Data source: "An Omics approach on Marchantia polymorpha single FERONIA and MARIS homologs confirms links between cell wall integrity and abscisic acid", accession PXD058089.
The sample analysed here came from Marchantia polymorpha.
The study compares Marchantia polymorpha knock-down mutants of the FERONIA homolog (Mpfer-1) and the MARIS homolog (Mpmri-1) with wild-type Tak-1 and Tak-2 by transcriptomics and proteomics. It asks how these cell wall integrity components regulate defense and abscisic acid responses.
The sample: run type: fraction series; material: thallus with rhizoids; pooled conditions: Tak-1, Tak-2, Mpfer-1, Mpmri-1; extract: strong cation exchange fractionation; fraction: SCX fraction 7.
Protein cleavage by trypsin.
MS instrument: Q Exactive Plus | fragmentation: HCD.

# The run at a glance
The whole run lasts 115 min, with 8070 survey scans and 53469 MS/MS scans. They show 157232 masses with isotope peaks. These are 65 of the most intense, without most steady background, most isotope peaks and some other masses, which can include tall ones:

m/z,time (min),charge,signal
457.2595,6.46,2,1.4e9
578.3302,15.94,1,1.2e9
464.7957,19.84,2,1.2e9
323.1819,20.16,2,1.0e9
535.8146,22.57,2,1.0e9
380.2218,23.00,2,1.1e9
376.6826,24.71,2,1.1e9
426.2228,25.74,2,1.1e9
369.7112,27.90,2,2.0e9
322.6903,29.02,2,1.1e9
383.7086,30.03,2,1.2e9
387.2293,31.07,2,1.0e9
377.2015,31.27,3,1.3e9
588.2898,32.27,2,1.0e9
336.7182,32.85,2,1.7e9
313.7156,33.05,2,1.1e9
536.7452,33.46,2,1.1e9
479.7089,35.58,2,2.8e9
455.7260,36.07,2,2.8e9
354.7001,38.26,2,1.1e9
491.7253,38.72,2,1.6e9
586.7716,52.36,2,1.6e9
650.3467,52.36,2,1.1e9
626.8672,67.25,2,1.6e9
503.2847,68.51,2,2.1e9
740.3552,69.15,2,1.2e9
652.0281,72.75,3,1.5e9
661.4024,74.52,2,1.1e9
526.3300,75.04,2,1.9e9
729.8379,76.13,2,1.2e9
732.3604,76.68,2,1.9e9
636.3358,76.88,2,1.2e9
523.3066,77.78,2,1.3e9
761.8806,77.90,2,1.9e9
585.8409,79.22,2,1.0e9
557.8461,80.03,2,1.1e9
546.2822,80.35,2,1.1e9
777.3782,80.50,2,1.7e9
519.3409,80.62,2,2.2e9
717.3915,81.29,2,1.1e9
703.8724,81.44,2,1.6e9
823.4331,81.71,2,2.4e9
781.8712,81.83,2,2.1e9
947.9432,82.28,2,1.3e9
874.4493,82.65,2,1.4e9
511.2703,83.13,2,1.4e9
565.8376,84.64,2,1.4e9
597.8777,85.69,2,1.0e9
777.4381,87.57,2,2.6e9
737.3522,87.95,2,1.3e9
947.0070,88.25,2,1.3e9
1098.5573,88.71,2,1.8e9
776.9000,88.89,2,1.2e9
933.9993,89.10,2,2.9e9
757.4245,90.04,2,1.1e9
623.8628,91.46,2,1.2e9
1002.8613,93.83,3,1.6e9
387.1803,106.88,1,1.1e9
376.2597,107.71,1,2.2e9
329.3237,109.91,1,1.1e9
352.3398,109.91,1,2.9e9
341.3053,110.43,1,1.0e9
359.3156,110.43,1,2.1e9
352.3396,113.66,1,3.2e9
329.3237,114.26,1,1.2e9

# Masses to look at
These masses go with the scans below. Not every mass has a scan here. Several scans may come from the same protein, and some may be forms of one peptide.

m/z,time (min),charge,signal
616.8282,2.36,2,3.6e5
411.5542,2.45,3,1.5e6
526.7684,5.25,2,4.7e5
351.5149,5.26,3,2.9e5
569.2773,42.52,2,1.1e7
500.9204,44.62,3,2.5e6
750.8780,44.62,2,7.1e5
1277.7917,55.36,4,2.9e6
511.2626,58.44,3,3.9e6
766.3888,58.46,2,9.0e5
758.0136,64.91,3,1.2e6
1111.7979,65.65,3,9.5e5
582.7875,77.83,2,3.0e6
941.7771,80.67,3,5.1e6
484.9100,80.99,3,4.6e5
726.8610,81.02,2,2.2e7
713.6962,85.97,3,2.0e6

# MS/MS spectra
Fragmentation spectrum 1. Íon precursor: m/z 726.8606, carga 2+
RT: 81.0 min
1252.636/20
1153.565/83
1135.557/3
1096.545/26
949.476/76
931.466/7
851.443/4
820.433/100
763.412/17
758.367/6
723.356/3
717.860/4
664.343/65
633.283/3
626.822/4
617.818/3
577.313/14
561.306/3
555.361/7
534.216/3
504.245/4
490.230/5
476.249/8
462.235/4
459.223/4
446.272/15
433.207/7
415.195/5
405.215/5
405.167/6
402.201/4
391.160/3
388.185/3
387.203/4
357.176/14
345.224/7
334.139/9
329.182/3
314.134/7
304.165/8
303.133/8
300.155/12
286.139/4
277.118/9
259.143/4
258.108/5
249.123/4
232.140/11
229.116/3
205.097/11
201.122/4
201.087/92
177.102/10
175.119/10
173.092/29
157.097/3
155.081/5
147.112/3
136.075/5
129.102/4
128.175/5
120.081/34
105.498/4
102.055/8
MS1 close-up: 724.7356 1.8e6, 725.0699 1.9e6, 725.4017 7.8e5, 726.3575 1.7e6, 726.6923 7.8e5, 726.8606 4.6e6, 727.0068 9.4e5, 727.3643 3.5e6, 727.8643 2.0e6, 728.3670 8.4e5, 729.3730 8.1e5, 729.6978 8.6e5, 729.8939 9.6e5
Best candidate: AEVGFEGVSMTLGR
Certainty: confident
Protein: Plastid lipid-associated protein/fibrillin conserved domain-containing protein (MARPO_0094s0017, A0A2R6WG58)
What each peak is:
y1 175.119
y2 232.140
y3 345.224
y4 446.272
y5 577.313
y6 664.343
y7 763.412
y8 820.433
y9 949.476
y10 1096.545
y11 1153.565
y12 1252.636
y12++ 626.822
b2 201.087
b3 300.155
b4 357.176
b5 504.245
b6 633.283
y9-H2O 931.466
y11-H2O 1135.557
y12-H2O++ 617.818
a2 173.092
a4 329.182
a5 476.249
prec-H2O++ 717.860
VG-CO internal 129.102
VG internal 157.097
GF-CO internal 177.102
EV-CO internal 201.122
GF internal 205.097
EV internal 229.116
FE-CO internal 249.123
FE internal 277.118
EVG internal 286.139
VGF internal 304.165
GFE internal 334.139
GFEG internal 391.160
EVGF internal 433.207
immonium E 102.055
immonium F 120.081

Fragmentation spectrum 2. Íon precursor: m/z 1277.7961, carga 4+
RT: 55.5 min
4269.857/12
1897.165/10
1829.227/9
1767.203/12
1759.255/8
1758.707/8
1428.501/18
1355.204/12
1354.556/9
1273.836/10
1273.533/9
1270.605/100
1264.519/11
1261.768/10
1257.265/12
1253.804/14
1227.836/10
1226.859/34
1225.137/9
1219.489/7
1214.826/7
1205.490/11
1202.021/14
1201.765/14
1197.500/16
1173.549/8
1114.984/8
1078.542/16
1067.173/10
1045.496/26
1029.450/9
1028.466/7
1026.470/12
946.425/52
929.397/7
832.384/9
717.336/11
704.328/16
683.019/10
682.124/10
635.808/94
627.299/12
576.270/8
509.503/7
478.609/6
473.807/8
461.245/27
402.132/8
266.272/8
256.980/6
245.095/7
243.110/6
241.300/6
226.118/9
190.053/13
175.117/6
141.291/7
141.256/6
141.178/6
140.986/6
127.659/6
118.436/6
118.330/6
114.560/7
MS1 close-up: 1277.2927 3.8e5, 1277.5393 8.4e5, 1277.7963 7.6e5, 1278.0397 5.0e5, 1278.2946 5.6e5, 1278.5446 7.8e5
Best candidate: unassigned

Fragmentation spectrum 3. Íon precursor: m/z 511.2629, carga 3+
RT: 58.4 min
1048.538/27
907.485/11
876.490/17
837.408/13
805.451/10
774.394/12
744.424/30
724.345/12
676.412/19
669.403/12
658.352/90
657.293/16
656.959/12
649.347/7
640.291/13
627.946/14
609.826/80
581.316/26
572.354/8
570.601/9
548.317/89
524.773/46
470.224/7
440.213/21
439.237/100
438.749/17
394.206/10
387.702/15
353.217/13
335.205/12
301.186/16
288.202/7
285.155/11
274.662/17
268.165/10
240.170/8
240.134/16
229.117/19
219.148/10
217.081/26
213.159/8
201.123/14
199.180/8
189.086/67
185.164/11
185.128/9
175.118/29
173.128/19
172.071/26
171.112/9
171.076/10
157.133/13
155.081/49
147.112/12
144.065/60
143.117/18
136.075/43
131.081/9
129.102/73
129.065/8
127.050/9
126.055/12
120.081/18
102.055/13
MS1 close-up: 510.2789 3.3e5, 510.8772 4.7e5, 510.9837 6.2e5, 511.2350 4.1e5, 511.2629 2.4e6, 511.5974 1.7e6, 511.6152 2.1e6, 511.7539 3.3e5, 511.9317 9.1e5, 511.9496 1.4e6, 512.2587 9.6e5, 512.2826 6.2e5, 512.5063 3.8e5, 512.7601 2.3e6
Best candidate: DTPGIGDAEKPYLR
Certainty: confident
Protein: Importin N-terminal domain-containing protein (Mp_6g14940, A0AAF6BS56)
What each peak is:
y1 175.118
y2 288.202
y4 548.317
y4++ 274.662
y5 676.412
y6 805.451
y7 876.490
y7++ 438.749
y9 1048.538
y9++ 524.773
y10++ 581.316
y11++ 609.826
y12++ 658.352
y12+++ 439.237
b2 217.081
y12-H2O++ 649.347
a2 189.086
GI-CO internal 143.117
PG internal 155.081
GI internal 171.112
PGI internal 268.165
PGIGD internal 440.213
immonium E 102.055
immonium Y 136.075

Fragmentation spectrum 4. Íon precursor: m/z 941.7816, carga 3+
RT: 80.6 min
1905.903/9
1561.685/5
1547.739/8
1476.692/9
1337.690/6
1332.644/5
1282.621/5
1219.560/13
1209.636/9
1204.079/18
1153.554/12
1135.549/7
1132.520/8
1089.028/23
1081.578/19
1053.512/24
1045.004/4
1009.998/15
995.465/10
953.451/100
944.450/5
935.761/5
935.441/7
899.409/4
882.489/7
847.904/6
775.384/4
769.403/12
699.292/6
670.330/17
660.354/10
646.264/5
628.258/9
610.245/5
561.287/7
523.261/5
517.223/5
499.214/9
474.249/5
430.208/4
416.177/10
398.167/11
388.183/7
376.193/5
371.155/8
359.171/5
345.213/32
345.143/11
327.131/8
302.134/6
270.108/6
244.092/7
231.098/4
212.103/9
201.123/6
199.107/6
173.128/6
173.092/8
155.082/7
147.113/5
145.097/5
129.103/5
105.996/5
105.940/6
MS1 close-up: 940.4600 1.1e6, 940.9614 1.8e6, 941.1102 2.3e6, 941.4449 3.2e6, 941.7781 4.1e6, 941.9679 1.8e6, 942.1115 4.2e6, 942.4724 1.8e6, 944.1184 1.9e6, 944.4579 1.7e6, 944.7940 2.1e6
Best candidate: none found
Seems to contain ions of: TVSEEQQGAAIVFFNSR [z=2] - b2 201.123, y3 376.193, y4 523.261, y5 670.330, y6 769.403, y7 882.489, y10 1081.578, y11 1209.636, y12 1337.690

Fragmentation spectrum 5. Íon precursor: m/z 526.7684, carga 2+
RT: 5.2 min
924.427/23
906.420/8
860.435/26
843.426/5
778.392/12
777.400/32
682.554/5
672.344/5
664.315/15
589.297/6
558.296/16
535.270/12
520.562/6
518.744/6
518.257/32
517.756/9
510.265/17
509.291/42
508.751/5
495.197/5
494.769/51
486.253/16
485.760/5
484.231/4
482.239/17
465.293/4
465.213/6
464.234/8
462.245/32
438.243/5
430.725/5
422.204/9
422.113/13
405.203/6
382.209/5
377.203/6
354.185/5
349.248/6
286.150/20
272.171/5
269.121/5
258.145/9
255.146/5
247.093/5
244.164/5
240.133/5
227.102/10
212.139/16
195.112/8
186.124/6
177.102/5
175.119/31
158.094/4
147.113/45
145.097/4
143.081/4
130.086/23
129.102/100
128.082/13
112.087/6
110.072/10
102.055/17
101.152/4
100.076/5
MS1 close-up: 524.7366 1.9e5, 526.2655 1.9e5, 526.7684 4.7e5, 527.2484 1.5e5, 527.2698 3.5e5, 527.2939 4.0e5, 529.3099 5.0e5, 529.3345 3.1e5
Best candidate: KM[+15.9949]IEASTEK
Certainty: confident
Protein: RAB6-interacting golgin (AXG93_2318s1360, A0A176VN67)
What each peak is:
y1 147.113
y3 377.203
y4 464.234
y5 535.270
y6 664.315
y7 777.400
y8 924.427
b4 518.257
b5 589.297
b8 906.420
y1-H2O 129.102
y1-NH3 130.086
y2-H2O 258.145
y8-CH4SO 860.435
b2-CH4SO 212.139
b5-H2O++ 286.150
prec-CH4SO++ 494.769
prec-H2O++ 517.756
immonium E 102.055

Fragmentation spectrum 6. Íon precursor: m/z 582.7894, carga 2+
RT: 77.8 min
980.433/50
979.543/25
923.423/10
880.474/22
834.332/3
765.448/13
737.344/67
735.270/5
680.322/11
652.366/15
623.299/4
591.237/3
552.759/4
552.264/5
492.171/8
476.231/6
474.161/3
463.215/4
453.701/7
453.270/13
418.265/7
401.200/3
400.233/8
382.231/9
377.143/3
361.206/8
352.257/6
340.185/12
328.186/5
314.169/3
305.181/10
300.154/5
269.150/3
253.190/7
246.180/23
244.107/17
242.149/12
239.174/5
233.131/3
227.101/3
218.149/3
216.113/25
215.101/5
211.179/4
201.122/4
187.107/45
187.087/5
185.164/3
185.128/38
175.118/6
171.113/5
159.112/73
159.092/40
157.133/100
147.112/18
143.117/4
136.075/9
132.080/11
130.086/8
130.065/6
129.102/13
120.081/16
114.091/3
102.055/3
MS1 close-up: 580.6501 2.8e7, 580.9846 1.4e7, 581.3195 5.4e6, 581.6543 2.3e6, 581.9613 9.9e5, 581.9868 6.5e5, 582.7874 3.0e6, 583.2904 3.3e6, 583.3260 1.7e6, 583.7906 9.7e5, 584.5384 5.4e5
Best candidate: ALGWGGFDDVK
Certainty: confident
Protein: RRM domain-containing protein (AXG93_2265s1100, A0A176WEH1)
What each peak is:
y1 147.112
y2 246.180
y3 361.206
y4 476.231
y5 623.299
y6 680.322
y7 737.344
y8 923.423
b2 185.128
b3 242.149
y1-H2O 129.102
y1-NH3 130.086
y8-NH3++ 453.701
a2 157.133
LG-CO internal 143.117
LG internal 171.113
DV internal 215.101
GW-CO internal 216.113
GW internal 244.107
GGFD internal 377.143
immonium F 120.081
immonium W 159.092
Looks chimeric with: SVVDLAYLSAK [z=2] - b2 187.107, y2 218.149, y3 305.181, b4 401.200, y4 418.265, y6 652.366, y7 765.448, y8 880.474, y9 979.543

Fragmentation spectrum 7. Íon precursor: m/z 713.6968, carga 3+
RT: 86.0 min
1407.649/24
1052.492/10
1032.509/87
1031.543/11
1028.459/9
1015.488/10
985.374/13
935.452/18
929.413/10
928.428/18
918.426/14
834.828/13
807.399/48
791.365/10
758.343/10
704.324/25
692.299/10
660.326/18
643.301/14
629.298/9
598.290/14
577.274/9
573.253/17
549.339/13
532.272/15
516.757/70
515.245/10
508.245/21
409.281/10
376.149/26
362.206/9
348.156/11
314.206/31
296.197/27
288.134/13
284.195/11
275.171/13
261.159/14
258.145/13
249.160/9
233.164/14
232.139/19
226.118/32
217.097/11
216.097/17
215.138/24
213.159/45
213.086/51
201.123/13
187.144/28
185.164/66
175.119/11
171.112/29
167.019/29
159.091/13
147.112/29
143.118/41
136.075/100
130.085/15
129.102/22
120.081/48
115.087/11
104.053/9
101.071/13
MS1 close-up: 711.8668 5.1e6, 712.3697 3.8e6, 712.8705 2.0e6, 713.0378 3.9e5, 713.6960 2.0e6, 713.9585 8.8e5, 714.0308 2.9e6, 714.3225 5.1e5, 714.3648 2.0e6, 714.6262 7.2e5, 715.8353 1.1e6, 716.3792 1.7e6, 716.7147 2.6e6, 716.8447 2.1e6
Best candidate: LVTLFSAPDYPQFQQEQK
Certainty: confident
Protein: Serine/threonine-protein phosphatase (AXG93_399s1200, A0A176WJY1)
What each peak is:
y1 147.112
y2 275.171
y4 532.272
y5 660.326
y6 807.399
y7 935.452
y8 1032.509
y8++ 516.757
y9++ 598.290
y11 1407.649
y11++ 704.324
b2 213.159
b3 314.206
y1-H2O 129.102
y1-NH3 130.085
y2-NH3 258.145
y4-NH3 515.245
y5-NH3 643.301
y7-NH3 918.426
y8-NH3 1015.488
y8-NH3++ 508.245
b3-H2O 296.197
b4-H2O 409.281
a2 185.164
TL-CO internal 187.144
VT internal 201.123
PD internal 213.086
TL internal 215.138
PQ internal 226.118
LF-CO internal 233.164
LF internal 261.159
TLF internal 362.206
PDY internal 376.149
PQFQQ internal 629.298
PQFQQE internal 758.343
immonium Q 101.071
immonium F 120.081
immonium Y 136.075

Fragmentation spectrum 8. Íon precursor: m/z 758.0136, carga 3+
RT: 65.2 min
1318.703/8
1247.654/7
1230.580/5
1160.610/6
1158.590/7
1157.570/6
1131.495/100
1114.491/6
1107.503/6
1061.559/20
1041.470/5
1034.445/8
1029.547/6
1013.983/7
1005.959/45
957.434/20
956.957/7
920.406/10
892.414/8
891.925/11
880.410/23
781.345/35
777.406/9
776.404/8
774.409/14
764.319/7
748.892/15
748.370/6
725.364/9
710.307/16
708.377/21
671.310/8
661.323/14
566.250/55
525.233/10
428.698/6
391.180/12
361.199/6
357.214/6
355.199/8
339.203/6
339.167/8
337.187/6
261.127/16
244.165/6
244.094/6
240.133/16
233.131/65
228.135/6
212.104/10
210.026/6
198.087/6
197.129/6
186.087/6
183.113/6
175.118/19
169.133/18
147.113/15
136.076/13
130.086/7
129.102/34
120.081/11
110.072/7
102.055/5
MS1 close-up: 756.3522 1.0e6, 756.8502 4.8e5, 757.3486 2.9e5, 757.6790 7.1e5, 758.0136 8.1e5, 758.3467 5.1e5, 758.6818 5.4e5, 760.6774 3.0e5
Best candidate: no reliable match

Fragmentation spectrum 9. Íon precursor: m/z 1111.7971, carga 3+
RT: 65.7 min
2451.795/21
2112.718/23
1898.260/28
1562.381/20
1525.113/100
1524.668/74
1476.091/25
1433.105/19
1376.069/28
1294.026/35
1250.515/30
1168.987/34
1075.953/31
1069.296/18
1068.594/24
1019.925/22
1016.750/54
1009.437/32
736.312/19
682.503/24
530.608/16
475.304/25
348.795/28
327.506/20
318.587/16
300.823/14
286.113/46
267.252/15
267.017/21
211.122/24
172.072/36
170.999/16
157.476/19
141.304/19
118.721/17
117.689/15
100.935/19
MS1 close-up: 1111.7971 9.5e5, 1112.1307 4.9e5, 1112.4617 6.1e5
Best candidate: NGNPSNYSYWSSNAHSGEEGSVSSVESEESR
Certainty: probable
Protein: Importin N-terminal domain-containing protein (Mp_6g14940, A0AAF6BS56)
What each peak is:
y6 736.312
y9 1009.437
y21++ 1075.953
y22++ 1168.987
y23++ 1250.515
y24++ 1294.026
y27++ 1476.091
y28++ 1524.668
y28+++ 1016.750
b2 172.072
b3 286.113

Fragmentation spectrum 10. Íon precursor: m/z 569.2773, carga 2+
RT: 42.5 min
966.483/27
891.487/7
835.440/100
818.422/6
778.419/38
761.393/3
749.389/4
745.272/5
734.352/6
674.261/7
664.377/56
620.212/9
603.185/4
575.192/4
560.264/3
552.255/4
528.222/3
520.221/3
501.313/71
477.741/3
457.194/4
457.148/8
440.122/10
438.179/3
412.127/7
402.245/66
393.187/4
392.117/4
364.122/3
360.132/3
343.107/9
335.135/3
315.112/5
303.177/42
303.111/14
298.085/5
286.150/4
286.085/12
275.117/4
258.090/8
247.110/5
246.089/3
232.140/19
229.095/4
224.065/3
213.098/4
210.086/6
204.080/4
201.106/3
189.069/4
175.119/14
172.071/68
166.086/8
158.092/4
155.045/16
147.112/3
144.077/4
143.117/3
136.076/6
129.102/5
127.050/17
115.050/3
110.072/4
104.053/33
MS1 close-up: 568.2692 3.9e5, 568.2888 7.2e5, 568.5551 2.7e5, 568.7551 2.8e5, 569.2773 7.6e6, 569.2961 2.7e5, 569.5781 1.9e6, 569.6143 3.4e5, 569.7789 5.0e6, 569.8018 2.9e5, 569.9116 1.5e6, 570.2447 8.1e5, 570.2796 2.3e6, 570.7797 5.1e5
Best candidate: GNMGNYVVAGR
Certainty: confident
Protein: Plastid lipid-associated protein/fibrillin conserved domain-containing protein (MARPO_0094s0017, A0A2R6WG58)
What each peak is:
y1 175.119
y2 232.140
y3 303.177
y4 402.245
y5 501.313
y6 664.377
y7 778.419
y8 835.440
y9 966.483
b2 172.071
b3 303.111
b4 360.132
y1-NH3 158.092
y3-NH3 286.150
y7-NH3 761.393
y8-NH3 818.422
b2-NH3 155.045
b3-NH3 286.085
b4-NH3 343.107
b5-NH3 457.148
b6-NH3 620.212
a2 144.077
a3 275.117
MG internal 189.069
NM internal 246.089
GNY internal 335.135
immonium M 104.053
immonium Y 136.076

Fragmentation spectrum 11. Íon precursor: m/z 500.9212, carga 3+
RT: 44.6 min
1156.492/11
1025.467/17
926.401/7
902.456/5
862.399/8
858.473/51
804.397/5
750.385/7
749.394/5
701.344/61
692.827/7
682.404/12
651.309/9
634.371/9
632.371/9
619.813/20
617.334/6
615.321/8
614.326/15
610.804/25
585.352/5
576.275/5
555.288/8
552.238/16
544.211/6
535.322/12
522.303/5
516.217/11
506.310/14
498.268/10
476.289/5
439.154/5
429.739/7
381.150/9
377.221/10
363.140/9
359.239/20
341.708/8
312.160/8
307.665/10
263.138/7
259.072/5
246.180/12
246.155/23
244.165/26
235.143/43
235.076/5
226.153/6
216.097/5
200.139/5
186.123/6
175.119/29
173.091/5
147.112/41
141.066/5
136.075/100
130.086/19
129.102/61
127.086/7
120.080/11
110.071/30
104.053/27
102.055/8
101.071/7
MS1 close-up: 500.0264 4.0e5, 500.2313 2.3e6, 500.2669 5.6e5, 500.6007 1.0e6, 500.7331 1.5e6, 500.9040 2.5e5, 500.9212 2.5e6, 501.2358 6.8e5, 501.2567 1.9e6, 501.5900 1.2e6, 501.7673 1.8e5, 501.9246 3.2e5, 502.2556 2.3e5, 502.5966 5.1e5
Best candidate: VYENHPEGVVMVK
Certainty: confident
Protein: RRM domain-containing protein (AXG93_2265s1100, A0A176WEH1)
What each peak is:
y1 147.112
y2 246.180
y3 377.221
y4 476.289
y8 858.473
y8++ 429.739
y9++ 498.268
y10++ 555.288
y11++ 619.813
y12++ 701.344
b2 263.138
b8 926.401
b9 1025.467
y1-H2O 129.102
y1-NH3 130.086
y11-H2O++ 610.804
y12-NH3++ 692.827
a2 235.143
ENH-H2O internal 363.140
ENH internal 381.150
YENH internal 544.211
immonium E 102.055
immonium M 104.053
immonium H 110.071
immonium Y 136.075

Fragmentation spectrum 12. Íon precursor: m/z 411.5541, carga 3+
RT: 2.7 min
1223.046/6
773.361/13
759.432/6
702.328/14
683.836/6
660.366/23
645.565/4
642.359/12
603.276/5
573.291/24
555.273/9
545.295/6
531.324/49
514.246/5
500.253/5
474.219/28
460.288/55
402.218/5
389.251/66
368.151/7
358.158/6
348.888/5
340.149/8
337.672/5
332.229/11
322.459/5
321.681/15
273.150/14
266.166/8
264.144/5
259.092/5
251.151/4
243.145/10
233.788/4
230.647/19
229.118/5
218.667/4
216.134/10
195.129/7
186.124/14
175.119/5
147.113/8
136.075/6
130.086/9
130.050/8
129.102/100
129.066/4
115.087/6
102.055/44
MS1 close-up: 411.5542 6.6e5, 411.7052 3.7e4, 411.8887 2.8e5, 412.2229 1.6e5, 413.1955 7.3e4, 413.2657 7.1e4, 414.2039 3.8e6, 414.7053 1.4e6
Best candidate: SKEEVEAAGGKK
Certainty: confident
Protein: RRM domain-containing protein (AXG93_2265s1100, A0A176WEH1)
What each peak is:
y1 147.113
y3 332.229
y4 389.251
y4++ 195.129
y5 460.288
y5++ 230.647
y6 531.324
y6++ 266.166
y7 660.366
y8 759.432
b2 216.134
b4 474.219
b5 573.291
b6 702.328
b7 773.361
y1-H2O 129.102
y1-NH3 130.086
y7-H2O 642.359
y7-H2O++ 321.681
y10-H2O++ 500.253
b5-H2O 555.273
a5 545.295
AG internal 129.066
GK internal 186.124
EV internal 229.118
GGK internal 243.145
EE internal 259.092
EEV-H2O internal 340.149
EEV internal 358.158
immonium E 102.055

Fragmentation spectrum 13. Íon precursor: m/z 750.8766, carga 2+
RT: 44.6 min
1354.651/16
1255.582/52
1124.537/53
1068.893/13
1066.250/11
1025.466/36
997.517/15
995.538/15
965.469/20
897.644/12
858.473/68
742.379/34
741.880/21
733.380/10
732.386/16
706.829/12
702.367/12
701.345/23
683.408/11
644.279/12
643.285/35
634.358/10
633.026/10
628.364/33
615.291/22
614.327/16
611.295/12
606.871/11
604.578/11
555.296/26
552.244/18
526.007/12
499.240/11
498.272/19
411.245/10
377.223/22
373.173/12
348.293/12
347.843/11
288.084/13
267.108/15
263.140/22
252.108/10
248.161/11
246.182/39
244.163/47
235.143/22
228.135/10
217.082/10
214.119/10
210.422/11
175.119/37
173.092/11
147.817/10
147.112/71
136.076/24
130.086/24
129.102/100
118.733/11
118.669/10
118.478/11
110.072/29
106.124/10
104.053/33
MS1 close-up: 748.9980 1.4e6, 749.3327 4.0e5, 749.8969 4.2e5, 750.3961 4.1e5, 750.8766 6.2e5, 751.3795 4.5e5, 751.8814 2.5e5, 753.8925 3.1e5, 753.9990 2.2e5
The same neutral mass as scan 11, in a different charge state and at about the same time. Recurring here: that scan's b9, y1, y2, y3, y8, y9++, y10++ and y12++.
Best candidate: VYENHPEGVVMVK
Certainty: confident
Protein: RRM domain-containing protein (AXG93_2265s1100, A0A176WEH1)
What each peak is:
y1 147.112
y2 246.182
y3 377.223
y8 858.473
y9 995.538
y9++ 498.272
y10++ 555.296
y12++ 701.345
b2 263.140
b5 643.285
b9 1025.466
b10 1124.537
b11 1255.582
b12 1354.651
y1-H2O 129.102
y1-NH3 130.086
a2 235.143
a5 615.291
prec-H2O++ 741.880
NH internal 252.108
immonium M 104.053
immonium H 110.072
immonium Y 136.076
prec-H2O++ isotope 742.379

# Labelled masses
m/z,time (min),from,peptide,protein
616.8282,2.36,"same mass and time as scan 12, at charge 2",SKEEVEAAGGKK,RRM domain-containing protein (A0A176WEH1)
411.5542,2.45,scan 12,SKEEVEAAGGKK,RRM domain-containing protein (A0A176WEH1)
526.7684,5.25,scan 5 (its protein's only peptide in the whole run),KM[+15.9949]IEASTEK,RAB6-interacting golgin (A0A176VN67) (rests on one peptide)
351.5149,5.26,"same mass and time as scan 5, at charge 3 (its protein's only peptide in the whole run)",KM[+15.9949]IEASTEK,RAB6-interacting golgin (A0A176VN67) (rests on one peptide)
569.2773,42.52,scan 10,GNMGNYVVAGR,Plastid lipid-associated protein/fibrillin conserved domain-containing protein (A0A2R6WG58)
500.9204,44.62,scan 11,VYENHPEGVVMVK,RRM domain-containing protein (A0A176WEH1)
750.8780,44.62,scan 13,VYENHPEGVVMVK,RRM domain-containing protein (A0A176WEH1)
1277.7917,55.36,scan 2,unknown,-
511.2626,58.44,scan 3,DTPGIGDAEKPYLR,Importin N-terminal domain-containing protein (A0AAF6BS56)
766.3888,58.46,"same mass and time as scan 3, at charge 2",DTPGIGDAEKPYLR,Importin N-terminal domain-containing protein (A0AAF6BS56)
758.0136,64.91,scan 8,unknown,-
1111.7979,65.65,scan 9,NGNPSNYSYWSSNAHSGEEGSVSSVESEESR,Importin N-terminal domain-containing protein (A0AAF6BS56)
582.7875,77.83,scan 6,ALGWGGFDDVK,RRM domain-containing protein (A0A176WEH1)
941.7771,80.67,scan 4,unknown,-
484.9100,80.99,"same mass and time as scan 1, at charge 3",AEVGFEGVSMTLGR,Plastid lipid-associated protein/fibrillin conserved domain-containing protein (A0A2R6WG58)
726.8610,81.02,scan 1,AEVGFEGVSMTLGR,Plastid lipid-associated protein/fibrillin conserved domain-containing protein (A0A2R6WG58)
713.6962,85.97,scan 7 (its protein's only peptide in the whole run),LVTLFSAPDYPQFQQEQK,Serine/threonine-protein phosphatase (A0A176WJY1) (rests on one peptide)

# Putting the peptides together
- Scans 1 and 10: 2 peptides of Plastid lipid-associated protein/fibrillin conserved domain-containing protein (MARPO_0094s0017, A0A2R6WG58). These scans cover residues 167-180 and 315-325 of its 338 residues.
- Scans 3 and 9: 2 peptides of Importin N-terminal domain-containing protein (Mp_6g14940, A0AAF6BS56). These scans cover residues 82-95 and 945-975 of its 1031 residues.
- Scans 6, 11, 12 and 13: 3 peptides of RRM domain-containing protein (AXG93_2265s1100, A0A176WEH1). These scans cover residues 253-264, 396-406 and 453-465 of its 523 residues.